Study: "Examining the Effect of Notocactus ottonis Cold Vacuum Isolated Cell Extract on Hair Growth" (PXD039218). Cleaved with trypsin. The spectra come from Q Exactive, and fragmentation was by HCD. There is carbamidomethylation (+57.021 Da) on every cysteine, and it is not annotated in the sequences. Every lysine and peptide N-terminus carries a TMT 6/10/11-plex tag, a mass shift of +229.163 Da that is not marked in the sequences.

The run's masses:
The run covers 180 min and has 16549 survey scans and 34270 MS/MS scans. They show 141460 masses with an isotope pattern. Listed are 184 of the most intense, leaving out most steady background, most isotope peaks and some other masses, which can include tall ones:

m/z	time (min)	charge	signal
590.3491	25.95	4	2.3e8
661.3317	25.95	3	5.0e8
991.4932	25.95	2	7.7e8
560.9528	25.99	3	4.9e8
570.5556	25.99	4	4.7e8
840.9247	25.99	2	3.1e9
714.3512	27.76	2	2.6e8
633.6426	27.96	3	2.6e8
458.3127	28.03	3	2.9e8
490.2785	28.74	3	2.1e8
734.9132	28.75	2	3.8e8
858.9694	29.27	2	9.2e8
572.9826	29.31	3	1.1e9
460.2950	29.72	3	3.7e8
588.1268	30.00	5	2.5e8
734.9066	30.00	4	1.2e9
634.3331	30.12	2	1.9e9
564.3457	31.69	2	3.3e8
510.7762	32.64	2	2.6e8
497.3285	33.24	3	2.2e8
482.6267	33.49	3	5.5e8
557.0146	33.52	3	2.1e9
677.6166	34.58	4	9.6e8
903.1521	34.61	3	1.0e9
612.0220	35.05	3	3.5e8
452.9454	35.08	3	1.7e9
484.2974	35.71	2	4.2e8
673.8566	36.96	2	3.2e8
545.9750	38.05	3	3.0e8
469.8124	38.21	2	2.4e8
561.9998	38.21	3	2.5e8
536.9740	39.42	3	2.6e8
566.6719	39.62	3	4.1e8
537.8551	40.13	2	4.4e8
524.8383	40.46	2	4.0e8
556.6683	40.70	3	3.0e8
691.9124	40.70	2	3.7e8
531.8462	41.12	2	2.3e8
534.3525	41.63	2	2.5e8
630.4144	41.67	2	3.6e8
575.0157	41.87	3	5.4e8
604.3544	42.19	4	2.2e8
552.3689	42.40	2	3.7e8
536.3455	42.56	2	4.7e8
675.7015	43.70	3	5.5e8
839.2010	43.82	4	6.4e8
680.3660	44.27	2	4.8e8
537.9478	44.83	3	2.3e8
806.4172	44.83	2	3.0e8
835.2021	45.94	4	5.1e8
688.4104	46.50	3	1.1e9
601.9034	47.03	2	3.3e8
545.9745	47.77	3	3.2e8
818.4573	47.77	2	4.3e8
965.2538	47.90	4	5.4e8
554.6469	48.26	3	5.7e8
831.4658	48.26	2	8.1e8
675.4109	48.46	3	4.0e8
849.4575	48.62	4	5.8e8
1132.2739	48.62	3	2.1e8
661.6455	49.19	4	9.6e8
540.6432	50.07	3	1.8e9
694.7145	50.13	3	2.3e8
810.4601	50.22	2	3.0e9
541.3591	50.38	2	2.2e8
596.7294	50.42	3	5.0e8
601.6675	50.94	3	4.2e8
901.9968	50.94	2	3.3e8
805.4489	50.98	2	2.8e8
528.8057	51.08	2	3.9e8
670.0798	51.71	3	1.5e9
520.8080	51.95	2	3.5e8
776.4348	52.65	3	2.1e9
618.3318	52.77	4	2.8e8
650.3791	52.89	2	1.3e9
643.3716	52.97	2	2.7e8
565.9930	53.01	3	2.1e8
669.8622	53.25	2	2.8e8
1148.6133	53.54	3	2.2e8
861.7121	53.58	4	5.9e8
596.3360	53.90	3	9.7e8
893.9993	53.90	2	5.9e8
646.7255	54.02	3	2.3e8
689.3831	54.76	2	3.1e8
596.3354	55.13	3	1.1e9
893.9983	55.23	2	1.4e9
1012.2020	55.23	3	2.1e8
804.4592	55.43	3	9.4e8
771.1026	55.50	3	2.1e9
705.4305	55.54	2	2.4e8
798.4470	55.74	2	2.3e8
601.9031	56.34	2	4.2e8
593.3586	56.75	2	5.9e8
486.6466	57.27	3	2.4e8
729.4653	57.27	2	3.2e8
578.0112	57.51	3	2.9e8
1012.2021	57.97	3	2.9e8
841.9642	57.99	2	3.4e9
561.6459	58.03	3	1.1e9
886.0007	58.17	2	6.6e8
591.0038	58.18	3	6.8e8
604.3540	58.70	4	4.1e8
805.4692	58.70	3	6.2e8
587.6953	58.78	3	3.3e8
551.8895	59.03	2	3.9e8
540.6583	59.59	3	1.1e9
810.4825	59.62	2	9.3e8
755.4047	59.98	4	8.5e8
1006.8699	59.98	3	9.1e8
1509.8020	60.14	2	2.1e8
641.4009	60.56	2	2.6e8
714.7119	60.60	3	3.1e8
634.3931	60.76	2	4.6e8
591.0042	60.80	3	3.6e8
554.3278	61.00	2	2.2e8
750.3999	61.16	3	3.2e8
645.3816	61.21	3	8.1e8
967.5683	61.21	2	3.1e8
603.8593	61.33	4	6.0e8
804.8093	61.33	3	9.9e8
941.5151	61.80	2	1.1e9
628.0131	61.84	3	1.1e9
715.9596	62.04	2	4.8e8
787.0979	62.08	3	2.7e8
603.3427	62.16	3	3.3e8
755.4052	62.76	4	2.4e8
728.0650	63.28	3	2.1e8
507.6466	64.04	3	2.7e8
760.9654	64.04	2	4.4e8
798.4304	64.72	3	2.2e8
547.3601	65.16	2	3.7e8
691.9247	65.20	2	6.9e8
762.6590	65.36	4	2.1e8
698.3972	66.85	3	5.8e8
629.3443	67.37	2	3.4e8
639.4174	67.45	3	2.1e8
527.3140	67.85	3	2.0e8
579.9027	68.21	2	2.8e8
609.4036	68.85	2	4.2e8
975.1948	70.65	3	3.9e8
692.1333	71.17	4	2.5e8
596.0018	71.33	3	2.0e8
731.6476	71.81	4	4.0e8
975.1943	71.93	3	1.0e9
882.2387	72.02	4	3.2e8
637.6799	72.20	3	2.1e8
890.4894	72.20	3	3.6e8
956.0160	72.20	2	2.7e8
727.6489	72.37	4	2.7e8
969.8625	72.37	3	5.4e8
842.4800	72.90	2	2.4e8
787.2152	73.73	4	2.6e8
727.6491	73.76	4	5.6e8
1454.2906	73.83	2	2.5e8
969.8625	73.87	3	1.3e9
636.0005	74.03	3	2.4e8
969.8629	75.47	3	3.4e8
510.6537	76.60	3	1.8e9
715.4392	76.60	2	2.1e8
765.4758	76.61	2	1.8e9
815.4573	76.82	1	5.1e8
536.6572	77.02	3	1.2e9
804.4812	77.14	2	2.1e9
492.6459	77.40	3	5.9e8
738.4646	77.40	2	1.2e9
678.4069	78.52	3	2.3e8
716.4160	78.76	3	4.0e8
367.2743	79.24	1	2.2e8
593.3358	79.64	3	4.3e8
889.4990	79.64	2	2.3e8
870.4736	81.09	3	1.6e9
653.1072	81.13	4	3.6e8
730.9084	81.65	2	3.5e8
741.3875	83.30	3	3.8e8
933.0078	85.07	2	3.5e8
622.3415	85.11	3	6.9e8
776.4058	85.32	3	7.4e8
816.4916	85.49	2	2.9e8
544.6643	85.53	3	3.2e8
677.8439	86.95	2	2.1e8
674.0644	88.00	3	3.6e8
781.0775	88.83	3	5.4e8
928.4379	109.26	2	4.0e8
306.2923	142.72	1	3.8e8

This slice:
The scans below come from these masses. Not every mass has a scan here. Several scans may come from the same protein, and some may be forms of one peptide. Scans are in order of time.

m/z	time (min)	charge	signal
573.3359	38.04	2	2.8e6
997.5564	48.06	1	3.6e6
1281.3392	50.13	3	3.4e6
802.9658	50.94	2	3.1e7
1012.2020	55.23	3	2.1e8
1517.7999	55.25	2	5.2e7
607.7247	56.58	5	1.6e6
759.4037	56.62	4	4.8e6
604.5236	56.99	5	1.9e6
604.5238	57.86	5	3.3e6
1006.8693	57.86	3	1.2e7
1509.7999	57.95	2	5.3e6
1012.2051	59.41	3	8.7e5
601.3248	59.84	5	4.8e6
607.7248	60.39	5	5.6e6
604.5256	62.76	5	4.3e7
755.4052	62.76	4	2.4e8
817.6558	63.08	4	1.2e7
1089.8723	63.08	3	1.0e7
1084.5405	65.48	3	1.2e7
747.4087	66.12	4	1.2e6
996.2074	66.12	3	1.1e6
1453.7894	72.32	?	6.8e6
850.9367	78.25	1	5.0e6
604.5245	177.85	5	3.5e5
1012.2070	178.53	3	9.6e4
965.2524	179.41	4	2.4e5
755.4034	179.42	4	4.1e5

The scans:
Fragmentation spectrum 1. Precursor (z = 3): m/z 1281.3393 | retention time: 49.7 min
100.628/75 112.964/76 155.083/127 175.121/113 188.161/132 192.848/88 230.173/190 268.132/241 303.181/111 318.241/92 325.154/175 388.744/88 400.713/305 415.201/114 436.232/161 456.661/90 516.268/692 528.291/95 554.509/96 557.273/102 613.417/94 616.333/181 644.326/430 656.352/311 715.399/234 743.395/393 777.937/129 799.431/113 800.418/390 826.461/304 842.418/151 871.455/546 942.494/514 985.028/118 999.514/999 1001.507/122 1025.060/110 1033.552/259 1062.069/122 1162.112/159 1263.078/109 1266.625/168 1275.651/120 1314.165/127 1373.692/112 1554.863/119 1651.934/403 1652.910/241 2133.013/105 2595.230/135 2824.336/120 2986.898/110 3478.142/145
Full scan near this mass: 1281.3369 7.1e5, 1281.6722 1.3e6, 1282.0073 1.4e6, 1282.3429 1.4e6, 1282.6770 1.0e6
Suggested sequence: GNDGAVGAAGPP(ox)GPTGPTGPP(ox)GFPGAVGAKGEAGPQGAR
Match probability: 65%
Lower-ranked matches: anything else 35%
Fragment ions: 155.083 -> internal-GP, 175.121 -> y1, 230.173 -> tag ion, 268.132 -> internal-GPP(ox), 303.181 -> y3, 325.154 -> internal-GPP(ox)G, 415.201 -> internal-PP(ox)GF, 516.268 -> b3, 528.291 -> y5, 616.333 -> a5, 644.326 -> b5, 656.352 -> y7, 715.399 -> a6, 743.395 -> b6, 777.937 -> y15²⁺, 800.418 -> b7, 826.461 -> y16²⁺, 842.418 -> y9, 871.455 -> b8, 942.494 -> b9, 985.028 -> y19²⁺, 999.514 -> b10, 1025.060 -> y20-NH3²⁺, 1033.552 -> y20²⁺, 1062.069 -> y21²⁺, 1266.625 -> b13, 1275.651 -> precursor-NH3³⁺, 1554.863 -> y15, 1651.934 -> y16

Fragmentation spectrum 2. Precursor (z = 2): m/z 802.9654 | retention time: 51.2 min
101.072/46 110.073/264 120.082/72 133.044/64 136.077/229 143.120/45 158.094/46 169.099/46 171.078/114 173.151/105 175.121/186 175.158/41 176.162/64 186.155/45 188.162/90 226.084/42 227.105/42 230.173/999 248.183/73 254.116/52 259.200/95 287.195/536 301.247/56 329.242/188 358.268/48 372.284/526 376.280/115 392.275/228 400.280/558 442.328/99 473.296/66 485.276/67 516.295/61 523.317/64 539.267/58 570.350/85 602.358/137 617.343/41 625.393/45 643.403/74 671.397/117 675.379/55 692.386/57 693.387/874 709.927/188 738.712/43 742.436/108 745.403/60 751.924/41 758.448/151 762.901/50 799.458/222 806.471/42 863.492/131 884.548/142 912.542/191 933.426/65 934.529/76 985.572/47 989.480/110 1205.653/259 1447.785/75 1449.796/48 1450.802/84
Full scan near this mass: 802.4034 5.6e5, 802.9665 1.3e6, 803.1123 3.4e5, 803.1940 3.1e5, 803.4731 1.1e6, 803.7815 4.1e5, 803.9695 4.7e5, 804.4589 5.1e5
Suggested sequence: GLP(ox)GTAGLP(ox)GM(ox)K
Match probability: 75%
Lower-ranked matches: anything else 25%
Fragment ions: 171.078 -> internal-P(ox)G, 230.173 -> tag ion, 259.200 -> a1, 287.195 -> b1, 358.268 -> y1-H2O, 372.284 -> a2, 376.280 -> y1, 400.280 -> b2, 523.317 -> y2, 570.350 -> b4, 643.403 -> a5, 671.397 -> b5, 675.379 -> y4-H2O, 693.387 -> y4, 742.436 -> b6, 799.458 -> b7, 806.471 -> y5, 863.492 -> y6, 884.548 -> a8, 912.542 -> b8, 934.529 -> y7, 1205.653 -> y10

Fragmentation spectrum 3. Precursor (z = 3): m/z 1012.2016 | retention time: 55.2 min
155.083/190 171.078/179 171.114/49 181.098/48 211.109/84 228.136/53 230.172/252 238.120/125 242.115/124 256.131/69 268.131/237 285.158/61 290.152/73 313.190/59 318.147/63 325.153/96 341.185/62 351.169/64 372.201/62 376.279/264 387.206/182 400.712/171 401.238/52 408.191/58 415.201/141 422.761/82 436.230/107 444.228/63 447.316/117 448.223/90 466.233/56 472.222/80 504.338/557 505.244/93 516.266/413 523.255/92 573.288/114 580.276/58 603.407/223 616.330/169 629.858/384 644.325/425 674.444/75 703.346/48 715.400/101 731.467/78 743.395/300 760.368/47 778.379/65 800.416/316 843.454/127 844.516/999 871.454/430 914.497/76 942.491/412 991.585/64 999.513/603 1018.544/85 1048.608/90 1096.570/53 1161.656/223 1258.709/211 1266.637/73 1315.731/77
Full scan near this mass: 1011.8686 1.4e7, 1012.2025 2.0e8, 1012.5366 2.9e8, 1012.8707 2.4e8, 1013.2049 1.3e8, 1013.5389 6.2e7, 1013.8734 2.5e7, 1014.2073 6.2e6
Suggested sequence: GNDGAVGAAGPP(ox)GPTGPTGPP(ox)GFP(ox)GAVGAK
Match probability: 70%
Lower-ranked matches: anything else 30%
Fragment ions: 155.083 -> internal-GP, 171.078 -> internal-P(ox)G, 171.114 -> internal-AV, 211.109 -> internal-PP(ox), 228.136 -> internal-GAV, 230.172 -> tag ion, 238.120 -> internal-GPT-H2O, 242.115 -> internal-P(ox)GA, 256.131 -> internal-GPT, 268.131 -> internal-GPP(ox), 285.158 -> internal-GAVG, 318.147 -> internal-P(ox)GF, 325.153 -> internal-GPP(ox)G, 341.185 -> internal-P(ox)GAV, 376.279 -> y1, 401.238 -> b2, 415.201 -> internal-PP(ox)GF, 422.761 -> y7²⁺, 447.316 -> y2, 466.233 -> internal-PP(ox)GPT, 504.338 -> y3, 516.266 -> b3, 523.255 -> internal-PP(ox)GPTG, 573.288 -> b4, 603.407 -> y4, 616.330 -> a5, 629.858 -> y11²⁺, 644.325 -> b5, 674.444 -> y5, 715.400 -> a6, 731.467 -> y6, 743.395 -> b6, 800.416 -> b7, 843.454 -> a8, 844.516 -> y7, 871.454 -> b8, 914.497 -> a9, 942.491 -> b9, 991.585 -> y8, 999.513 -> b10, 1018.544 -> y20²⁺, 1048.608 -> y9, 1096.570 -> b11, 1161.656 -> y10, 1258.709 -> y11, 1266.637 -> b13, 1315.731 -> y12

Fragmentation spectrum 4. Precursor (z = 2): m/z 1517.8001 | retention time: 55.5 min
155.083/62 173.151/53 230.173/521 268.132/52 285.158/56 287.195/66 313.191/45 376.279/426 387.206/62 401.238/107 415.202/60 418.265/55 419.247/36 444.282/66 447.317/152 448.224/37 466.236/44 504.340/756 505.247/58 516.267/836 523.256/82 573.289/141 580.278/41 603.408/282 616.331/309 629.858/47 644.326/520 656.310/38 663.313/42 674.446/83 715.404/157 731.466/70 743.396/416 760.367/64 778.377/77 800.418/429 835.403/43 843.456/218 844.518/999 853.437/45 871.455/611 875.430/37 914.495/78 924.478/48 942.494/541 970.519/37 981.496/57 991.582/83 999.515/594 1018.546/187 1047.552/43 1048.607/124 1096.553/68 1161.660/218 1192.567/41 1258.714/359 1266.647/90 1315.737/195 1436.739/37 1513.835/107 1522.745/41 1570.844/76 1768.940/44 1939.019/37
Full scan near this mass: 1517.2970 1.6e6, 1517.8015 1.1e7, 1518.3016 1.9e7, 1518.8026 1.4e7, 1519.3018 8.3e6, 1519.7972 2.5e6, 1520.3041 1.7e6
Suggested sequence: GNDGAVGAAGPP(ox)GPTGPTGPP(ox)GFP(ox)GAVGAK
Match probability: 75%
Lower-ranked matches: anything else 25%
Fragment ions: 155.083 -> internal-GP, 230.173 -> tag ion, 268.132 -> internal-GPP(ox), 285.158 -> internal-GAVG, 287.195 -> b1, 376.279 -> y1, 401.238 -> b2, 415.202 -> internal-PP(ox)GF, 447.317 -> y2, 466.236 -> internal-PP(ox)GPT, 504.340 -> y3, 516.267 -> b3, 523.256 -> internal-PP(ox)GPTG, 573.289 -> b4, 603.408 -> y4, 616.331 -> a5, 644.326 -> b5, 674.446 -> y5, 715.404 -> a6, 731.466 -> y6, 743.396 -> b6, 800.418 -> b7, 843.456 -> a8, 844.518 -> y7, 853.437 -> b8-H2O, 871.455 -> b8, 914.495 -> a9, 924.478 -> b9-H2O, 942.494 -> b9, 981.496 -> b10-H2O, 991.582 -> y8, 999.515 -> b10, 1018.546 -> y20²⁺, 1048.607 -> y9, 1161.660 -> y10, 1258.714 -> y11, 1266.647 -> b13, 1315.737 -> y12, 1513.835 -> y14, 1570.844 -> y15, 1939.019 -> y19

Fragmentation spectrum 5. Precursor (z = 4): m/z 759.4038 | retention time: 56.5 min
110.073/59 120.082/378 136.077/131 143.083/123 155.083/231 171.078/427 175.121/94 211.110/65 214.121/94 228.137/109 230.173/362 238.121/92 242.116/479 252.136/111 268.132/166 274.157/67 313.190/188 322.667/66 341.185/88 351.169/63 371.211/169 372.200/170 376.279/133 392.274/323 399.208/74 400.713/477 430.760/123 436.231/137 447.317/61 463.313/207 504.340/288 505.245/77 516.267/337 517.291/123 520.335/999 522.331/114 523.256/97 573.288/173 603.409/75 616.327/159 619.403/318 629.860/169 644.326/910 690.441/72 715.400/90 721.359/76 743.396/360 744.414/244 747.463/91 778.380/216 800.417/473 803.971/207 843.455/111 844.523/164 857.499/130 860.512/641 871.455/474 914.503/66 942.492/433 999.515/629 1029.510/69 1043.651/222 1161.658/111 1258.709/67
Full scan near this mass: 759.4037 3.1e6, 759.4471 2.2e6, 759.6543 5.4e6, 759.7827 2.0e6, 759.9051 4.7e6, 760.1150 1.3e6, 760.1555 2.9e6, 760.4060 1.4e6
Suggested sequence: unknown

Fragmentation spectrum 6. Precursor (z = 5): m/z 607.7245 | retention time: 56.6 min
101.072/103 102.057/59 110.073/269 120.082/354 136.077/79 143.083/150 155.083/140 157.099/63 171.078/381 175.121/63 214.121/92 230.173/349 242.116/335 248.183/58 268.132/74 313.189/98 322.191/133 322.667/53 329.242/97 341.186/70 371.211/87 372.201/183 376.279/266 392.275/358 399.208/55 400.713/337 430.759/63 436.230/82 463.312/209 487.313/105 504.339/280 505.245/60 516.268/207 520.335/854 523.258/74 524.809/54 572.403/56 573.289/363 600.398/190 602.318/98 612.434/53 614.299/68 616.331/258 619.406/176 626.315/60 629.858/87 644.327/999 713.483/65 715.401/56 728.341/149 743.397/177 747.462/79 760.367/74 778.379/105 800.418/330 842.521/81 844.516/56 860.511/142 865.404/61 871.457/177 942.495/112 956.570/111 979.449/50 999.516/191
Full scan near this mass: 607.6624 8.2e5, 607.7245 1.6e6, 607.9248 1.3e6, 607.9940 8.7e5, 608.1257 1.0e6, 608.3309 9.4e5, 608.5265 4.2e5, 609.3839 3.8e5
Suggested sequence: unassigned

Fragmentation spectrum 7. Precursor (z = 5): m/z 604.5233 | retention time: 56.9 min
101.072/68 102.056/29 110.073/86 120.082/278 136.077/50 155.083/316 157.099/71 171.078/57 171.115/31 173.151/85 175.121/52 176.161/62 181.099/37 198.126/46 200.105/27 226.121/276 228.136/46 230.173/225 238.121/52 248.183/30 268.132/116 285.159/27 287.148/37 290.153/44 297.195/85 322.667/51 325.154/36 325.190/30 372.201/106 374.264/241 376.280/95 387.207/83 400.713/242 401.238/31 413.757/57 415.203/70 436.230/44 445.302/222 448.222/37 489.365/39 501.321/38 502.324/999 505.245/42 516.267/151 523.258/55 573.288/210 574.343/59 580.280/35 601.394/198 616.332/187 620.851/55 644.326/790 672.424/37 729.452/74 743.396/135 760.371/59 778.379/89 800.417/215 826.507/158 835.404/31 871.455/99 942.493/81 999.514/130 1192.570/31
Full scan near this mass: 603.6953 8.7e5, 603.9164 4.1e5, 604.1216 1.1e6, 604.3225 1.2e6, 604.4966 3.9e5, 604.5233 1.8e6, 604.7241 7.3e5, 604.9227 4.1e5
Suggested sequence: GNDGAVGAAGPP(ox)GPTGPTGPPGFP(ox)GAVGAK
Match probability: 15%
Lower-ranked matches: GNDGAVGAAGPPGPTGPTGPP(ox)GFP(ox)GAVGAK 15%; anything else 70%
Positional isomers that this scan does not fully resolve.
Fragment ions (best match): 120.082 -> Imm-F, 200.105 -> internal-GAA, 226.121 -> internal-AGP, 228.136 -> internal-GAV, 230.173 -> tag ion, 268.132 -> internal-GPP(ox), 285.159 -> internal-GAVG, 325.154 -> internal-GPP(ox)G, 376.280 -> y1, 401.238 -> b2, 415.203 -> internal-PGFP(ox), 516.267 -> b3, 523.258 -> internal-PP(ox)GPTG, 573.288 -> b4, 616.332 -> a5, 644.326 -> b5, 743.396 -> b6, 800.417 -> b7, 871.455 -> b8, 942.493 -> b9, 999.514 -> b10

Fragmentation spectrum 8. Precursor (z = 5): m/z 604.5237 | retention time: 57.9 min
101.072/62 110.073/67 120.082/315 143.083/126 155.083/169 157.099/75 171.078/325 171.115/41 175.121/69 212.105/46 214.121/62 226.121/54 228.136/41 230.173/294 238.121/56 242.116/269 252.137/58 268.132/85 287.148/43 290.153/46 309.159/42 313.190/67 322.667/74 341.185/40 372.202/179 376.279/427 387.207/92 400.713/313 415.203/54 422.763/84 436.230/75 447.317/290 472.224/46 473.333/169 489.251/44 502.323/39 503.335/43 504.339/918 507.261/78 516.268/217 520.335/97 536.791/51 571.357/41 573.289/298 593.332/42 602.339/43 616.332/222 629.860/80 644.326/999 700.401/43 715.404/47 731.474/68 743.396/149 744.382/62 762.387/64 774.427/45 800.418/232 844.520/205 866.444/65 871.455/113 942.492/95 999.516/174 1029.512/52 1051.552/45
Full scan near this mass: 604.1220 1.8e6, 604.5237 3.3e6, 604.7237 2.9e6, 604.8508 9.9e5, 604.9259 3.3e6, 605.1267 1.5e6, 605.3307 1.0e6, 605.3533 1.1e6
Suggested sequence: GNDGAVGAAGPPGPTGPTGPP(ox)GFP(ox)GAVGAK
Match probability: 30%
Lower-ranked matches: GNDGAVGAAGPP(ox)GPTGPTGPPGFP(ox)GAVGAK 5%; anything else 65%
Positional isomers that this scan does not fully resolve.
Fragment ions (best match): 120.082 -> Imm-F, 143.083 -> internal-AA, 155.083 -> internal-GP, 157.099 -> internal-VG, 171.078 -> internal-P(ox)G, 171.115 -> internal-AV, 226.121 -> internal-AGP, 228.136 -> internal-GAV, 230.173 -> tag ion, 242.116 -> internal-P(ox)GA, 252.137 -> internal-GPP, 268.132 -> internal-GPP(ox), 309.159 -> internal-GPPG, 341.185 -> internal-P(ox)GAV, 376.279 -> y1, 415.203 -> internal-PP(ox)GF, 422.763 -> y7²⁺, 447.317 -> y2, 504.339 -> y3, 507.261 -> internal-PPGPTG, 516.268 -> b3, 573.289 -> b4, 616.332 -> a5, 629.860 -> y11²⁺, 644.326 -> b5, 715.404 -> a6, 731.474 -> y6, 743.396 -> b6, 800.418 -> b7, 844.520 -> y7, 871.455 -> b8, 942.492 -> b9, 999.516 -> b10

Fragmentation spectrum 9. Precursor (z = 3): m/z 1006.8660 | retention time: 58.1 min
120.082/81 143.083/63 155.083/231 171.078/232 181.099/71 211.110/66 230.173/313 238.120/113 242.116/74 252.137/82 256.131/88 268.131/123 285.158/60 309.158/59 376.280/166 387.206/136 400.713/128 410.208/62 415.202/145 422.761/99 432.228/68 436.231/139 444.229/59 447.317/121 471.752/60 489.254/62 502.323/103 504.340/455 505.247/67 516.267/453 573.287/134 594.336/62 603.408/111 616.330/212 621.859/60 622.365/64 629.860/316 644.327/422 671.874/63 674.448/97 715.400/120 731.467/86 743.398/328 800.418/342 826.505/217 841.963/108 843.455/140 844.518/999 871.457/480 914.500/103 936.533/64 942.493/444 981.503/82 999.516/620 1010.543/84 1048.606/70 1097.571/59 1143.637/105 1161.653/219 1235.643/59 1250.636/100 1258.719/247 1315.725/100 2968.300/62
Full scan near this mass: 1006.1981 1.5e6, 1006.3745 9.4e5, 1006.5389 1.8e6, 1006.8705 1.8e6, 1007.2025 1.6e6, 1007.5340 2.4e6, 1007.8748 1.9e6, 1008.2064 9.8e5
Suggested sequence: GNDGAVGAAGPPGPTGPTGPP(ox)GFP(ox)GAVGAK
Match probability: 90%
Fragment ions: 120.082 -> Imm-F, 143.083 -> internal-AA, 155.083 -> internal-GP, 171.078 -> internal-P(ox)G, 211.110 -> internal-PP(ox), 230.173 -> tag ion, 238.120 -> internal-GPT-H2O, 242.116 -> internal-P(ox)GA, 252.137 -> internal-GPP, 256.131 -> internal-GPT, 268.131 -> internal-GPP(ox), 285.158 -> internal-GAVG, 309.158 -> internal-GPPG, 376.280 -> y1, 410.208 -> internal-PGPTG, 415.202 -> internal-PP(ox)GF, 422.761 -> y7²⁺, 447.317 -> y2, 504.340 -> y3, 516.267 -> b3, 573.287 -> b4, 603.408 -> y4, 616.330 -> a5, 629.860 -> y11²⁺, 644.327 -> b5, 674.448 -> y5, 715.400 -> a6, 731.467 -> y6, 743.398 -> b6, 800.418 -> b7, 843.455 -> a8, 844.518 -> y7, 871.457 -> b8, 914.500 -> a9, 942.493 -> b9, 981.503 -> b10-H2O, 999.516 -> b10, 1010.543 -> y20²⁺, 1048.606 -> y9, 1161.653 -> y10, 1250.636 -> b13, 1258.719 -> y11, 1315.725 -> y12

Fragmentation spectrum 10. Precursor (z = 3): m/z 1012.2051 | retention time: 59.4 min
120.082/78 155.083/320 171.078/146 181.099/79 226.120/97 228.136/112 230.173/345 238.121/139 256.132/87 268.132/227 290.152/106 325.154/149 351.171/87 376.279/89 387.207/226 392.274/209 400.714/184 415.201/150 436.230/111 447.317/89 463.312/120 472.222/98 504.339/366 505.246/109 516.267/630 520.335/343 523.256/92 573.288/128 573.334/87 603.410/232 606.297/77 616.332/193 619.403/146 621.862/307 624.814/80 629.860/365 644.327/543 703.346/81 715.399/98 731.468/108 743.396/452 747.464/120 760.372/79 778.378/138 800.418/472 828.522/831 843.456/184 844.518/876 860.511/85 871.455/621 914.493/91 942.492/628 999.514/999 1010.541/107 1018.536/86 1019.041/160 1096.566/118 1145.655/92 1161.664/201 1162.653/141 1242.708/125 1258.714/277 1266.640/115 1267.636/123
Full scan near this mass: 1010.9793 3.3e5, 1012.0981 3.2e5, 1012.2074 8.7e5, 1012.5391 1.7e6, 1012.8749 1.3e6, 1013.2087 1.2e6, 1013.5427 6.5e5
Suggested sequence: GNDGAVGAAGPP(ox)GPTGPTGPP(ox)GFP(ox)GAVGAK
Match probability: 40%
Lower-ranked matches: GNDGAVGAAGPP(ox)GPTGPTGP(ox)P(ox)GFPGAVGAK 5%; GNDGAVGAAGPP(ox)GPTGPTGP(ox)PGFP(ox)GAVGAK 5%; anything else 50%
Positional isomers that this scan does not fully resolve.
Fragment ions (best match): 120.082 -> Imm-F, 155.083 -> internal-GP, 171.078 -> internal-P(ox)G, 226.120 -> internal-AGP, 228.136 -> internal-GAV, 230.173 -> tag ion, 238.121 -> internal-GPT-H2O, 256.132 -> internal-GPT, 268.132 -> internal-GPP(ox), 325.154 -> internal-GPP(ox)G, 376.279 -> y1, 415.201 -> internal-PP(ox)GF, 447.317 -> y2, 504.339 -> y3, 516.267 -> b3, 523.256 -> internal-PP(ox)GPTG, 573.288 -> b4, 603.410 -> y4, 616.332 -> a5, 629.860 -> y11²⁺, 644.327 -> b5, 715.399 -> a6, 731.468 -> y6, 743.396 -> b6, 800.418 -> b7, 843.456 -> a8, 844.518 -> y7, 871.455 -> b8, 914.493 -> a9, 942.492 -> b9, 999.514 -> b10, 1096.566 -> b11, 1161.664 -> y10, 1258.714 -> y11, 1266.640 -> b13, 1267.636 -> b13 13C

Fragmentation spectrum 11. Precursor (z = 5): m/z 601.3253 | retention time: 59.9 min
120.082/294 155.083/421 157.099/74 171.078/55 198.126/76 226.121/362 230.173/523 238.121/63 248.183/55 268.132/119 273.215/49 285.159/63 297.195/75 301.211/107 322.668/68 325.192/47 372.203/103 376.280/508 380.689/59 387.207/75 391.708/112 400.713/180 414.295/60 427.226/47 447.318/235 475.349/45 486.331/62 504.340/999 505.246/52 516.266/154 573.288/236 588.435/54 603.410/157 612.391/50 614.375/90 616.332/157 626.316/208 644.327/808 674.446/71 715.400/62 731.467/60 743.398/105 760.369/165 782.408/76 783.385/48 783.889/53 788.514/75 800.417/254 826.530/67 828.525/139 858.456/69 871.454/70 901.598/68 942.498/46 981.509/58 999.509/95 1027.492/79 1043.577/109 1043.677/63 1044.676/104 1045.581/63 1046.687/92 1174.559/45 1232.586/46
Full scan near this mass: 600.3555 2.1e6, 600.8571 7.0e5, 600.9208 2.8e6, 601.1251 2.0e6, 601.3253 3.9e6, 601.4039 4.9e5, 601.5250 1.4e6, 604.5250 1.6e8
Suggested sequence: GNDGAVGAAGPP(ox)GPTGPTGPPGFPGAVGAK
Match probability: 35%
Lower-ranked matches: GNDGAVGAAGPPGPTGPTGPP(ox)GFPGAVGAK 30%; anything else 35%
Positional isomers that this scan does not fully resolve.
Fragment ions (best match): 120.082 -> Imm-F, 155.083 -> internal-GP, 157.099 -> internal-VG, 171.078 -> internal-P(ox)G, 226.121 -> internal-AGP, 230.173 -> tag ion, 268.132 -> internal-GPP(ox), 285.159 -> internal-GAVG, 325.192 -> internal-PGAV, 376.280 -> y1, 447.318 -> y2, 486.331 -> y3-H2O, 504.340 -> y3, 516.266 -> b3, 573.288 -> b4, 603.410 -> y4, 616.332 -> a5, 626.316 -> b5-H2O, 644.327 -> b5, 674.446 -> y5, 715.400 -> a6, 731.467 -> y6, 743.398 -> b6, 782.408 -> b7-H2O, 783.385 -> b7-NH3, 800.417 -> b7, 828.525 -> y7, 871.454 -> b8, 942.498 -> b9, 981.509 -> b10-H2O, 999.509 -> b10

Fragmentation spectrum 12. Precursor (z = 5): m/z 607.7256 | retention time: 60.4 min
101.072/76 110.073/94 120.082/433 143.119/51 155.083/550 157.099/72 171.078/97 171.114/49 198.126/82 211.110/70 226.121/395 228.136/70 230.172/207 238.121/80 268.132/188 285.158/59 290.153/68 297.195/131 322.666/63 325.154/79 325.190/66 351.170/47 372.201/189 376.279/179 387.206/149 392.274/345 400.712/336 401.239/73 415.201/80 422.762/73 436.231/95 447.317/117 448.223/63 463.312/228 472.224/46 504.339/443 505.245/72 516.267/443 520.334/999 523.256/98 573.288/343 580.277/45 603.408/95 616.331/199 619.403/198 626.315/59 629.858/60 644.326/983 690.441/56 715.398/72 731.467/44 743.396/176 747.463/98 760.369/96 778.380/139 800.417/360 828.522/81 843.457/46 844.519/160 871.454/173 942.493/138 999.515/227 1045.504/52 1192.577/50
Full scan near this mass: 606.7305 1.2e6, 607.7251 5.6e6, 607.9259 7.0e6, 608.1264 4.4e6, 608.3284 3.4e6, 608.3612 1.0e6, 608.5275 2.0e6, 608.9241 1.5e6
Against scan 9, this peptide measures about 16.02 Da heavier. Shared peaks include that scan's y1, y2, y3, y4, y6, y7, y7²⁺ and y11²⁺.
Suggested sequence: GNDGAVGAAGPP(ox)GPTGPTGPP(ox)GFP(ox)GAVGAK
Match probability: 55%
Lower-ranked matches: anything else 45%
Fragment ions: 120.082 -> Imm-F, 143.119 -> internal-AV-CO, 155.083 -> internal-GP, 157.099 -> internal-VG, 171.078 -> internal-P(ox)G, 171.114 -> internal-AV, 211.110 -> internal-PP(ox), 226.121 -> internal-AGP, 228.136 -> internal-GAV, 230.172 -> tag ion, 268.132 -> internal-GPP(ox), 285.158 -> internal-GAVG, 325.154 -> internal-GPP(ox)G, 376.279 -> y1, 401.239 -> b2, 415.201 -> internal-PP(ox)GF, 422.762 -> y7²⁺, 447.317 -> y2, 504.339 -> y3, 516.267 -> b3, 523.256 -> internal-PP(ox)GPTG, 573.288 -> b4, 603.408 -> y4, 616.331 -> a5, 626.315 -> b5-H2O, 629.858 -> y11²⁺, 644.326 -> b5, 715.398 -> a6, 731.467 -> y6, 743.396 -> b6, 800.417 -> b7, 843.457 -> a8, 844.519 -> y7, 871.454 -> b8, 942.493 -> b9, 999.515 -> b10

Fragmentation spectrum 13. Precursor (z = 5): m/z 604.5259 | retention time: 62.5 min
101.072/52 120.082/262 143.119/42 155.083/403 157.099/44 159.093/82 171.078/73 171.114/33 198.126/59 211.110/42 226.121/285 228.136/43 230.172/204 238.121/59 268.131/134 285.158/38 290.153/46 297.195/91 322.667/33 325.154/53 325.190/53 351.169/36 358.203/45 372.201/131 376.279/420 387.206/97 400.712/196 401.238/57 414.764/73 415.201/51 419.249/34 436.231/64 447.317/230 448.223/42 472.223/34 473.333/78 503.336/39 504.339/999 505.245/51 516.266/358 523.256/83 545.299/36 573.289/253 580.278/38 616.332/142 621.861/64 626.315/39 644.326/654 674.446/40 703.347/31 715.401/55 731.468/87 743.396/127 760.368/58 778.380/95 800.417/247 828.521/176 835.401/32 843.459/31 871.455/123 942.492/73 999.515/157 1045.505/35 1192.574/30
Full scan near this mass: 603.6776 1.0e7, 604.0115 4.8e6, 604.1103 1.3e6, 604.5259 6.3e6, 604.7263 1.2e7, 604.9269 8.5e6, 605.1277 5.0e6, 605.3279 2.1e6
The same neutral mass as scan 9, at another charge, but 4 min later. A modification may sit on another residue here, which would move the fragments between the two sites. Shared peaks include scan 9's b8, b9, b10, y1, y2, y3, y5 and y6.
Suggested sequence: GNDGAVGAAGPP(ox)GPTGPTGPP(ox)GFPGAVGAK
Match probability: 55%
Lower-ranked matches: anything else 45%
Fragment ions: 120.082 -> Imm-F, 143.119 -> internal-AV-CO, 155.083 -> internal-GP, 157.099 -> internal-VG, 171.078 -> internal-P(ox)G, 171.114 -> internal-AV, 211.110 -> internal-PP(ox), 226.121 -> internal-AGP, 228.136 -> internal-GAV, 230.172 -> tag ion, 268.131 -> internal-GPP(ox), 285.158 -> internal-GAVG, 325.154 -> internal-GPP(ox)G, 325.190 -> internal-PGAV, 376.279 -> y1, 401.238 -> b2, 414.764 -> y7²⁺, 415.201 -> internal-PP(ox)GF, 447.317 -> y2, 472.223 -> internal-P(ox)GFPG, 504.339 -> y3, 516.266 -> b3, 523.256 -> internal-PP(ox)GPTG, 573.289 -> b4, 616.332 -> a5, 621.861 -> y11²⁺, 626.315 -> b5-H2O, 644.326 -> b5, 674.446 -> y5, 715.401 -> a6, 731.468 -> y6, 743.396 -> b6, 800.417 -> b7, 828.521 -> y7, 843.459 -> a8, 871.455 -> b8, 942.492 -> b9, 999.515 -> b10

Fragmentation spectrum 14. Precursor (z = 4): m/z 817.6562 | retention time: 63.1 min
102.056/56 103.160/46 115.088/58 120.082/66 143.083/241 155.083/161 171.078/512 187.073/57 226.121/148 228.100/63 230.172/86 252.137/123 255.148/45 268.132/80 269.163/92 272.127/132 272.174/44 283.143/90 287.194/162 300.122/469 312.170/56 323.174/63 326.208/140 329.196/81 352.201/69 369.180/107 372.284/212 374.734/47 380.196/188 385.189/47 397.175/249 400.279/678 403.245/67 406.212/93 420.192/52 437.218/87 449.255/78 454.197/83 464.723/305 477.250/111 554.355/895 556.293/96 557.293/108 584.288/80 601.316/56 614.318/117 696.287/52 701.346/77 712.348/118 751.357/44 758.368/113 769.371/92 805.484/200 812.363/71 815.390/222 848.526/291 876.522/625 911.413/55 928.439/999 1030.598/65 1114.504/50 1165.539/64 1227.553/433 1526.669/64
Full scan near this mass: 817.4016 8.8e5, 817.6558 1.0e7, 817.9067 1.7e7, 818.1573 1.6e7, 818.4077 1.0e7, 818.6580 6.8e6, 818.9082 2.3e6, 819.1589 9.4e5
Suggested sequence: GLPGPPGAPGPQGFQGPP(ox)GEP(ox)GEP(ox)GGSGPMGPR
Match probability: 70%
Lower-ranked matches: anything else 30%
Fragment ions: 102.056 -> Imm-E, 120.082 -> Imm-F, 143.083 -> internal-P(ox)G-CO, 155.083 -> internal-PG, 171.078 -> internal-P(ox)G, 187.073 -> internal-GE, 226.121 -> internal-PQ, 228.100 -> internal-P(ox)GG, 230.172 -> tag ion, 252.137 -> internal-PGP, 255.148 -> y2-NH3, 268.132 -> internal-GPP(ox), 272.174 -> y2, 283.143 -> internal-GPQ, 287.194 -> b1, 300.122 -> internal-P(ox)GE, 312.170 -> y3-NH3, 323.174 -> internal-PPGA, 329.196 -> y3, 372.284 -> a2, 380.196 -> internal-PGPQ, 397.175 -> internal-PP(ox)GE, 400.279 -> b2, 406.212 -> internal-PGPPG, 437.218 -> internal-PGPQG, 464.723 -> y10²⁺, 477.250 -> internal-PGPPGA, 554.355 -> b4, 557.293 -> y5, 584.288 -> internal-PGPQGF, 614.318 -> y6, 701.346 -> y7, 758.368 -> y8, 805.484 -> b7, 812.363 -> y17²⁺, 815.390 -> y9, 848.526 -> a8, 876.522 -> b8, 911.413 -> y10-NH3, 928.439 -> y10, 1030.598 -> b10, 1114.504 -> y12, 1227.553 -> y13, 1526.669 -> y16

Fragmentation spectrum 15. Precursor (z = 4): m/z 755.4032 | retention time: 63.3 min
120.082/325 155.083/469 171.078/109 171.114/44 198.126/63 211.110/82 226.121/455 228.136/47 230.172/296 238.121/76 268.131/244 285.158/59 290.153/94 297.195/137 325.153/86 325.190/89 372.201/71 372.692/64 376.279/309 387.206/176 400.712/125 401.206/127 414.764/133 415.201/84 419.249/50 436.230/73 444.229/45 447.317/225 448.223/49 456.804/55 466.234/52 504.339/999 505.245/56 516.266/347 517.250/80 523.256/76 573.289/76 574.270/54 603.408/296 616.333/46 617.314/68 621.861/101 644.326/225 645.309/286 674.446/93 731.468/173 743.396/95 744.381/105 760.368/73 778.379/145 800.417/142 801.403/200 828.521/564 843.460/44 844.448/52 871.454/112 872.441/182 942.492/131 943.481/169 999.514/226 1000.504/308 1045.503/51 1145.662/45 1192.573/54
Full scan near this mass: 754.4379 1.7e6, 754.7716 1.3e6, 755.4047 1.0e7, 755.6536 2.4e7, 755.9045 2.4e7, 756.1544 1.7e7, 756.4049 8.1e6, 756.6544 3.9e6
Same neutral mass as scan 9, at another charge, but 5 min later. A modification may sit on another residue here, which would move the fragments between the two sites. The peaks in common include scan 9's b9, b10, y1, y2, y3, y4, y5 and y6.
Suggested sequence: GNDGAVGAAGPP(ox)GPTGPTGPP(ox)GFPGAVGAK
Match probability: 60%
Lower-ranked matches: anything else 40%
Fragment ions: 120.082 -> Imm-F, 155.083 -> internal-GP, 171.078 -> internal-P(ox)G, 171.114 -> internal-AV, 211.110 -> internal-PP(ox), 226.121 -> internal-AGP, 228.136 -> internal-GAV, 230.172 -> tag ion, 268.131 -> internal-GPP(ox), 285.158 -> internal-GAVG, 325.153 -> internal-GPP(ox)G, 325.190 -> internal-PGAV, 376.279 -> y1, 414.764 -> y7²⁺, 415.201 -> internal-PP(ox)GF, 447.317 -> y2, 466.234 -> internal-PP(ox)GPT, 504.339 -> y3, 516.266 -> b3, 523.256 -> internal-PP(ox)GPTG, 573.289 -> b4, 603.408 -> y4, 616.333 -> a5, 621.861 -> y11²⁺, 644.326 -> b5, 674.446 -> y5, 731.468 -> y6, 743.396 -> b6, 800.417 -> b7, 828.521 -> y7, 843.460 -> a8, 871.454 -> b8, 942.492 -> b9, 999.514 -> b10, 1145.662 -> y10

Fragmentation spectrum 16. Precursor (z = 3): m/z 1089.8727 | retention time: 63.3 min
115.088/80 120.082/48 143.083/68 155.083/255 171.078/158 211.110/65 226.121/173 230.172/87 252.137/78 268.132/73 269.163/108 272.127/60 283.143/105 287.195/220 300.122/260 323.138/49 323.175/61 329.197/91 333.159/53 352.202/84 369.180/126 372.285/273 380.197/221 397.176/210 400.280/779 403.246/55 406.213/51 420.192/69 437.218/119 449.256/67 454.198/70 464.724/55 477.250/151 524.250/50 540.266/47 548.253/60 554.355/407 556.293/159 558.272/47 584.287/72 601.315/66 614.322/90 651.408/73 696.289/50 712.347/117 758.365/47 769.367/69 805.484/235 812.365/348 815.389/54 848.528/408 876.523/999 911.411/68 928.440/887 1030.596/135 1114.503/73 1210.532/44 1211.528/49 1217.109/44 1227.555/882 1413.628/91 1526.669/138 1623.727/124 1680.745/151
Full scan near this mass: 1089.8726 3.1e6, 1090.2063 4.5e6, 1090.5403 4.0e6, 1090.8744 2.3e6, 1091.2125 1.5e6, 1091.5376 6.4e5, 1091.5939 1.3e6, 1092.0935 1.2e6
Suggested sequence: GLPGPPGAPGPQGFQGPP(ox)GEP(ox)GEP(ox)GGSGPMGPR
Match probability: 75%
Lower-ranked matches: anything else 25%
Fragment ions: 120.082 -> Imm-F, 143.083 -> internal-P(ox)G-CO, 155.083 -> internal-PG, 171.078 -> internal-P(ox)G, 211.110 -> internal-PP(ox), 226.121 -> internal-PQ, 230.172 -> tag ion, 252.137 -> internal-PGP, 268.132 -> internal-GPP(ox), 283.143 -> internal-GPQ, 287.195 -> b1, 300.122 -> internal-P(ox)GE, 323.175 -> internal-PPGA, 329.197 -> y3, 333.159 -> internal-QGF, 372.285 -> a2, 380.197 -> internal-PGPQ, 397.176 -> internal-PP(ox)GE, 400.280 -> b2, 406.213 -> internal-PGPPG, 437.218 -> internal-PGPQG, 464.724 -> y10²⁺, 477.250 -> internal-PGPPGA, 540.266 -> y5-NH3, 554.355 -> b4, 558.272 -> internal-PQGFQ, 584.287 -> internal-PGPQGF, 651.408 -> b5, 758.365 -> y8, 805.484 -> b7, 812.365 -> y17²⁺, 815.389 -> y9, 848.528 -> a8, 876.523 -> b8, 911.411 -> y10-NH3, 928.440 -> y10, 1030.596 -> b10, 1114.503 -> y12, 1210.532 -> y13-NH3, 1211.528 -> y13-NH3 13C, 1227.555 -> y13, 1413.628 -> y15, 1526.669 -> y16, 1623.727 -> y17, 1680.745 -> y18

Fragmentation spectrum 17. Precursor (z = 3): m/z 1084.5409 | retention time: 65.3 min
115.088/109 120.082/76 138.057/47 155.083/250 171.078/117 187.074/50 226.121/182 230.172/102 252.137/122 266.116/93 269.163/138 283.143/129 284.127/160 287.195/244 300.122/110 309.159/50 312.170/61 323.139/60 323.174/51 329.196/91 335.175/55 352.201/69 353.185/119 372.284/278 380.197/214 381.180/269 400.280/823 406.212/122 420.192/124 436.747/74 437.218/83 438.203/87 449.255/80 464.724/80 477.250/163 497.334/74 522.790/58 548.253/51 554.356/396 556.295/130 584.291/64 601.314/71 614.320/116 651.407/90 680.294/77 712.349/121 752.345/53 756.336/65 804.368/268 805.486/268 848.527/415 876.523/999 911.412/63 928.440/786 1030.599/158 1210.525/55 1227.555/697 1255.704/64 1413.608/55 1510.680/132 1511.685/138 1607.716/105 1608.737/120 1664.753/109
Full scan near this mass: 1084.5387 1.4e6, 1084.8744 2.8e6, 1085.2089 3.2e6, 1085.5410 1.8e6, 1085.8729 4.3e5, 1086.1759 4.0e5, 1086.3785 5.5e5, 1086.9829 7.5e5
Suggested sequence: GLPGPPGAPGPQGFQGPPGEP(ox)GEP(ox)GGSGPMGPR
Match probability: 70%
Lower-ranked matches: anything else 30%
Fragment ions: 120.082 -> Imm-F, 155.083 -> internal-PG, 171.078 -> internal-P(ox)G, 187.074 -> internal-GE, 226.121 -> internal-PQ, 230.172 -> tag ion, 252.137 -> internal-PGP, 266.116 -> internal-PGE-H2O, 283.143 -> internal-GPQ, 284.127 -> internal-PGE, 287.195 -> b1, 300.122 -> internal-GEP(ox), 309.159 -> internal-GPPG, 312.170 -> y3-NH3, 323.174 -> internal-PPGA, 329.196 -> y3, 372.284 -> a2, 380.197 -> internal-PGPQ, 381.180 -> internal-PPGE, 400.280 -> b2, 406.212 -> internal-PGPPG, 437.218 -> internal-PGPQG, 464.724 -> y10²⁺, 477.250 -> internal-PGPPGA, 497.334 -> b3, 554.356 -> b4, 584.291 -> internal-PGPQGF, 614.320 -> y6, 651.407 -> b5, 804.368 -> y17²⁺, 805.486 -> b7, 848.527 -> a8, 876.523 -> b8, 911.412 -> y10-NH3, 928.440 -> y10, 1030.599 -> b10, 1210.525 -> y13-NH3, 1227.555 -> y13, 1255.704 -> b12, 1510.680 -> y16, 1511.685 -> y16 13C, 1607.716 -> y17, 1664.753 -> y18

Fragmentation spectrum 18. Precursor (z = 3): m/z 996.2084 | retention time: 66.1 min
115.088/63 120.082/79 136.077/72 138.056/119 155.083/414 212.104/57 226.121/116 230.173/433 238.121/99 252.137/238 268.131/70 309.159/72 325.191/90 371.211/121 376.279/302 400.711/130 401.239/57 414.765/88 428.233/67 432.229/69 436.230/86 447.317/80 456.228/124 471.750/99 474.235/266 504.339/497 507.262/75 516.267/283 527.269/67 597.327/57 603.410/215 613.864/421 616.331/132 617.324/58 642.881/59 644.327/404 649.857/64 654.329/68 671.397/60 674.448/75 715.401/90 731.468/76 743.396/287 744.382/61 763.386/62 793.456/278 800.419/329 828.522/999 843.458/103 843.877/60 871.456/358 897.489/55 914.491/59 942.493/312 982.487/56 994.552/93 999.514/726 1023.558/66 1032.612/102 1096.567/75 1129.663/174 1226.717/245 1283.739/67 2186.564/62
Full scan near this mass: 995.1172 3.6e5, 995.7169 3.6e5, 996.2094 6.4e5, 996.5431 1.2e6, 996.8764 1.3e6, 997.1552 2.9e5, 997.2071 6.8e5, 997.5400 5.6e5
Against scan 9, the neutral mass is about 31.97 Da lighter. The peaks in common include scan 9's b9, b10, y1, y2, y3, y4, y5 and y6. Shifted by that mass, divided by the ion's charge: scan 9's y10 to 1129.663, y11²⁺ to 613.864, y12 to 1283.739, y20²⁺ to 994.552.
Suggested sequence: GNDGAVGAAGPPGPTGPTGPPGFPGAVGAK
Match probability: 99%
Fragment ions: 120.082 -> Imm-F, 155.083 -> internal-GP, 226.121 -> internal-AGP, 230.173 -> tag ion, 252.137 -> internal-GPP, 309.159 -> internal-GPPG, 325.191 -> internal-PGAV, 376.279 -> y1, 401.239 -> b2, 414.765 -> y7²⁺, 447.317 -> y2, 456.228 -> internal-PGFPG, 504.339 -> y3, 507.262 -> internal-PPGPTG, 516.267 -> b3, 527.269 -> internal-PGFPGA, 603.410 -> y4, 613.864 -> y11²⁺, 616.331 -> a5, 644.327 -> b5, 674.448 -> y5, 715.401 -> a6, 731.468 -> y6, 743.396 -> b6, 800.419 -> b7, 828.522 -> y7, 843.458 -> a8, 871.456 -> b8, 942.493 -> b9, 982.487 -> b10-NH3, 994.552 -> y20²⁺, 999.514 -> b10, 1032.612 -> y9, 1096.567 -> b11, 1129.663 -> y10, 1226.717 -> y11, 1283.739 -> y12

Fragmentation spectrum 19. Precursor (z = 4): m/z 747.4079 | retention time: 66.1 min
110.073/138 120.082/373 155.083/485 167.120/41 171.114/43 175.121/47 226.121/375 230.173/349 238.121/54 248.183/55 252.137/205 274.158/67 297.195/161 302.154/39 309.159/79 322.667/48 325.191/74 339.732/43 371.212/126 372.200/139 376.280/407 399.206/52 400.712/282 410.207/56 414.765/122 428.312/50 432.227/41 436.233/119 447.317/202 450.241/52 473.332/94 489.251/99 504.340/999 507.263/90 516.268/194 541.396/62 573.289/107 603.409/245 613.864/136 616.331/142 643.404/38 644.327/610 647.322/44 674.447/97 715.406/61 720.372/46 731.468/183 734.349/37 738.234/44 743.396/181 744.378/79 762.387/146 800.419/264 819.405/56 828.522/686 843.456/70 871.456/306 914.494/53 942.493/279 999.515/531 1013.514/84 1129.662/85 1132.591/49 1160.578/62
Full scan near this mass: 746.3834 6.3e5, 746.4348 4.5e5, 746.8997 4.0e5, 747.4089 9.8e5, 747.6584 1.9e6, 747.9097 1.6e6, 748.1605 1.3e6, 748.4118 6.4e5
The same neutral mass as scan 18, at another charge and at about the same time. Shared peaks include scan 18's y3, y4, y5, y6, y7, y7²⁺, y10 and y11²⁺.
Suggested sequence: GNDGAVGAAGPPGPTGPTGPPGFPGAVGAK
Match probability: 99%
Fragment ions: 120.082 -> Imm-F, 155.083 -> internal-GP, 171.114 -> internal-AV, 226.121 -> internal-AGP, 230.173 -> tag ion, 252.137 -> internal-GPP, 302.154 -> internal-PGF, 309.159 -> internal-GPPG, 325.191 -> internal-PGAV, 376.280 -> y1, 399.206 -> internal-PPGF, 410.207 -> internal-PGPTG, 414.765 -> y7²⁺, 447.317 -> y2, 450.241 -> internal-PPGPT, 504.340 -> y3, 507.263 -> internal-PPGPTG, 516.268 -> b3, 573.289 -> b4, 603.409 -> y4, 613.864 -> y11²⁺, 616.331 -> a5, 644.327 -> b5, 674.447 -> y5, 715.406 -> a6, 731.468 -> y6, 743.396 -> b6, 800.419 -> b7, 828.522 -> y7, 843.456 -> a8, 871.456 -> b8, 914.494 -> a9, 942.493 -> b9, 999.515 -> b10, 1129.662 -> y10

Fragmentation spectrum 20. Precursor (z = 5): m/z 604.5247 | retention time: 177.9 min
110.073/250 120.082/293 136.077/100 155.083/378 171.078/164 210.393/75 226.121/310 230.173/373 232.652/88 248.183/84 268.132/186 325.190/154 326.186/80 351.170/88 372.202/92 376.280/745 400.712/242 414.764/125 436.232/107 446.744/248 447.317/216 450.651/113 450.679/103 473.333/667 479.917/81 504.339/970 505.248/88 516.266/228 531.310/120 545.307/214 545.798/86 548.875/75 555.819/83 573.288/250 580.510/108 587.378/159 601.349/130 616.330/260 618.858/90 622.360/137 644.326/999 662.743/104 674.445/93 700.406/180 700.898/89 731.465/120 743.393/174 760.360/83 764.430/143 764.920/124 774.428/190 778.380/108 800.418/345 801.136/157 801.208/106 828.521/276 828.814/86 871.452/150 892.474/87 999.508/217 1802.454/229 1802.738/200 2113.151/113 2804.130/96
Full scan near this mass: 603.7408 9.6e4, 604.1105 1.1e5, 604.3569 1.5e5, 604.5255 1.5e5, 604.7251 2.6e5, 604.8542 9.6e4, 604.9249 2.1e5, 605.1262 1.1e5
Suggested sequence: GNDGAVGAAGPP(ox)GPTGPTGPP(ox)GFPGAVGAK
Match probability: 30%
Lower-ranked matches: anything else 70%
Fragment ions: 120.082 -> Imm-F, 155.083 -> internal-GP, 171.078 -> internal-P(ox)G, 226.121 -> internal-AGP, 230.173 -> tag ion, 268.132 -> internal-GPP(ox), 325.190 -> internal-PGAV, 376.280 -> y1, 414.764 -> y7²⁺, 447.317 -> y2, 504.339 -> y3, 516.266 -> b3, 573.288 -> b4, 616.330 -> a5, 644.326 -> b5, 674.445 -> y5, 700.898 -> y13²⁺, 731.465 -> y6, 743.393 -> b6, 800.418 -> b7, 828.521 -> y7, 871.452 -> b8, 999.508 -> b10

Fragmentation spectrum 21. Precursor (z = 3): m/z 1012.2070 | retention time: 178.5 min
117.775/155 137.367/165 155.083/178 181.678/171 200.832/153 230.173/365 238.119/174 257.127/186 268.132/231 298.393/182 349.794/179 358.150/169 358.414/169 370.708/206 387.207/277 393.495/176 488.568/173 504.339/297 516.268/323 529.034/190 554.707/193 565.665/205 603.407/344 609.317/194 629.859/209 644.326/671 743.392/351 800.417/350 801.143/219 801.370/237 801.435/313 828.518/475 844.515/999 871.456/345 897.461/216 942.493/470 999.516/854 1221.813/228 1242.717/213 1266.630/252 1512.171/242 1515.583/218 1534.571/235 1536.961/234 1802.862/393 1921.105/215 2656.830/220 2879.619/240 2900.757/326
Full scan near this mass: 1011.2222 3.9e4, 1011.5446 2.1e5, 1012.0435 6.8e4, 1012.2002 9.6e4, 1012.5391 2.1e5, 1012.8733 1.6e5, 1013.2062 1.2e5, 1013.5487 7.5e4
Suggested sequence: GNDGAVGAAGPP(ox)GPTGPTGPP(ox)GFP(ox)GAVGAK
Match probability: 30%
Lower-ranked matches: anything else 70%
Fragment ions: 230.173 -> tag ion, 257.127 -> internal-GAAG, 268.132 -> internal-GPP(ox), 504.339 -> y3, 516.268 -> b3, 603.407 -> y4, 629.859 -> y11²⁺, 644.326 -> b5, 743.392 -> b6, 800.417 -> b7, 844.515 -> y7, 871.456 -> b8, 942.493 -> b9, 999.516 -> b10, 1266.630 -> b13

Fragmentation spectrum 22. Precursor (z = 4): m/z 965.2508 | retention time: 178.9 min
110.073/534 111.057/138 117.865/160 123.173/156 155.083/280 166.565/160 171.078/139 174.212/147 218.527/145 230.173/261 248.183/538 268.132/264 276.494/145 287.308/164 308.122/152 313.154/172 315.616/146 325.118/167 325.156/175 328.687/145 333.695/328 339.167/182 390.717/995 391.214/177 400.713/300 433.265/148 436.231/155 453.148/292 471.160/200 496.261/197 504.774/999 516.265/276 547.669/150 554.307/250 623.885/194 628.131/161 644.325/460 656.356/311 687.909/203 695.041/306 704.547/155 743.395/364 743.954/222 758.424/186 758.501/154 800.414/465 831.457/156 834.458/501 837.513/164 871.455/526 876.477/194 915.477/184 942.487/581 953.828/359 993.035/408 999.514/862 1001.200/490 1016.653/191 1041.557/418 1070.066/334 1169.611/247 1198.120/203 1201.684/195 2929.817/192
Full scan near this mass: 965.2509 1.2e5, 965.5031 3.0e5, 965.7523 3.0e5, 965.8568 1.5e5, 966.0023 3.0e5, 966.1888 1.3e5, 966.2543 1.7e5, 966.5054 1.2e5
Suggested sequence: GNDGAVGAAGPP(ox)GPTGPTGPP(ox)GFP(ox)GAVGAKGEAGPQGAR
Match probability: 30%
Lower-ranked matches: anything else 70%
Fragment ions: 230.173 -> tag ion, 268.132 -> internal-GPP(ox), 313.154 -> internal-GPTG, 325.156 -> internal-GPP(ox)G, 339.167 -> internal-AGPP(ox), 516.265 -> b3, 644.325 -> b5, 656.356 -> y7, 743.395 -> b6, 800.414 -> b7, 834.458 -> y16²⁺, 871.455 -> b8, 942.487 -> b9, 953.828 -> y29³⁺, 993.035 -> y19²⁺, 999.514 -> b10, 1041.557 -> y20²⁺, 1070.066 -> y21²⁺

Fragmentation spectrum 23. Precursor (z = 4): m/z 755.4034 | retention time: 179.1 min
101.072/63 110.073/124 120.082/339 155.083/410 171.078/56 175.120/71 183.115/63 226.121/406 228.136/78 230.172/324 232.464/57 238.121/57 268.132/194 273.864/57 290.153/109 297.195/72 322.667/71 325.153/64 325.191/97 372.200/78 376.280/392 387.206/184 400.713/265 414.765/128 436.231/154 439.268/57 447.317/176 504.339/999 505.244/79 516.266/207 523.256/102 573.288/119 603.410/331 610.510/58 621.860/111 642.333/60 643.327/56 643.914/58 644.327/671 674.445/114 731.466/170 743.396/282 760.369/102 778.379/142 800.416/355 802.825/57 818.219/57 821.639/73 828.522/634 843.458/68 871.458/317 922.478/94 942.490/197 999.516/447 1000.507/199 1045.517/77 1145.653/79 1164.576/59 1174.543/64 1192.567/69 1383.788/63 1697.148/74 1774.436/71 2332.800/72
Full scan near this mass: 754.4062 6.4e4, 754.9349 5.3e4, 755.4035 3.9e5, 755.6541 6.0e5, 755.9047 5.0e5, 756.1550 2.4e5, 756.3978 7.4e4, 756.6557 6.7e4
The same neutral mass as scan 9, at another charge, but 121 min later. A modification may sit on another residue here, which would move the fragments between the two sites. Recurring here: that scan's b9, b10, y1, y2, y3, y4, y5 and y6.
Suggested sequence: GNDGAVGAAGPP(ox)GPTGPTGPP(ox)GFPGAVGAK
Match probability: 60%
Lower-ranked matches: anything else 40%
Fragment ions: 120.082 -> Imm-F, 155.083 -> internal-GP, 171.078 -> internal-P(ox)G, 226.121 -> internal-AGP, 228.136 -> internal-GAV, 230.172 -> tag ion, 268.132 -> internal-GPP(ox), 325.153 -> internal-GPP(ox)G, 325.191 -> internal-PGAV, 376.280 -> y1, 414.765 -> y7²⁺, 447.317 -> y2, 504.339 -> y3, 516.266 -> b3, 523.256 -> internal-PP(ox)GPTG, 573.288 -> b4, 603.410 -> y4, 621.860 -> y11²⁺, 644.327 -> b5, 674.445 -> y5, 731.466 -> y6, 743.396 -> b6, 800.416 -> b7, 828.522 -> y7, 843.458 -> a8, 871.458 -> b8, 942.490 -> b9, 999.516 -> b10, 1145.653 -> y10

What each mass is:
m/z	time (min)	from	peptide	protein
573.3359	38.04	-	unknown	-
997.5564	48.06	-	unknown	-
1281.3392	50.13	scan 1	GNDGAVGAAGPP(ox)GPTGPTGPP(ox)GFPGAVGAKGEAGPQGAR (uncertain)	Col1a1, if the peptide is right
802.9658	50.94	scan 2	GLP(ox)GTAGLP(ox)GM(ox)K (uncertain)	Col1a1, if the peptide is right
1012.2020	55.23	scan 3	GNDGAVGAAGPP(ox)GPTGPTGPP(ox)GFP(ox)GAVGAK (uncertain)	Col1a1, if the peptide is right
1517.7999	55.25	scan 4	GNDGAVGAAGPP(ox)GPTGPTGPP(ox)GFP(ox)GAVGAK (uncertain)	Col1a1, if the peptide is right
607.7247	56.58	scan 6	unknown	-
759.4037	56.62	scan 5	unknown	-
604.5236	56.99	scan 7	GNDGAVGAAGPP(ox)GPTGPTGPPGFP(ox)GAVGAK (only a guess)	Col1a1, if the peptide is right
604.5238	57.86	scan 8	GNDGAVGAAGPPGPTGPTGPP(ox)GFP(ox)GAVGAK (only a guess)	Col1a1, if the peptide is right
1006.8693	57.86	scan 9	GNDGAVGAAGPPGPTGPTGPP(ox)GFP(ox)GAVGAK	Col1a1
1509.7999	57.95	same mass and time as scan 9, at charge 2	GNDGAVGAAGPPGPTGPTGPP(ox)GFP(ox)GAVGAK	Col1a1
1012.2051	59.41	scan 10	GNDGAVGAAGPP(ox)GPTGPTGPP(ox)GFP(ox)GAVGAK (only a guess)	Col1a1, if the peptide is right
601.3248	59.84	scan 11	GNDGAVGAAGPP(ox)GPTGPTGPPGFPGAVGAK (only a guess)	Col1a1, if the peptide is right
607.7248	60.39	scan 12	GNDGAVGAAGPP(ox)GPTGPTGPP(ox)GFP(ox)GAVGAK (uncertain)	Col1a1, if the peptide is right
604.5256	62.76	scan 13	GNDGAVGAAGPP(ox)GPTGPTGPP(ox)GFPGAVGAK (uncertain)	Col1a1, if the peptide is right
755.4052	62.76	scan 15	GNDGAVGAAGPP(ox)GPTGPTGPP(ox)GFPGAVGAK (uncertain)	Col1a1, if the peptide is right
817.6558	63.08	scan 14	GLPGPPGAPGPQGFQGPP(ox)GEP(ox)GEP(ox)GGSGPMGPR (uncertain)	Col1a1, if the peptide is right
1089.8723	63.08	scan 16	GLPGPPGAPGPQGFQGPP(ox)GEP(ox)GEP(ox)GGSGPMGPR (uncertain)	Col1a1, if the peptide is right
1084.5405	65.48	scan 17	GLPGPPGAPGPQGFQGPPGEP(ox)GEP(ox)GGSGPMGPR (uncertain)	Col1a1, if the peptide is right
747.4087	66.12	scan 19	GNDGAVGAAGPPGPTGPTGPPGFPGAVGAK	Col1a1
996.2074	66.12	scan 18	GNDGAVGAAGPPGPTGPTGPPGFPGAVGAK	Col1a1
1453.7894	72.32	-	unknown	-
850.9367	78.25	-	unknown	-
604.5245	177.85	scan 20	GNDGAVGAAGPP(ox)GPTGPTGPP(ox)GFPGAVGAK (only a guess)	Col1a1, if the peptide is right
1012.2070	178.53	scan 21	GNDGAVGAAGPP(ox)GPTGPTGPP(ox)GFP(ox)GAVGAK (only a guess)	Col1a1, if the peptide is right
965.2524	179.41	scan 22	GNDGAVGAAGPP(ox)GPTGPTGPP(ox)GFP(ox)GAVGAKGEAGPQGAR (only a guess)	Col1a1, if the peptide is right
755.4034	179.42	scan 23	GNDGAVGAAGPP(ox)GPTGPTGPP(ox)GFPGAVGAK (uncertain)	Col1a1, if the peptide is right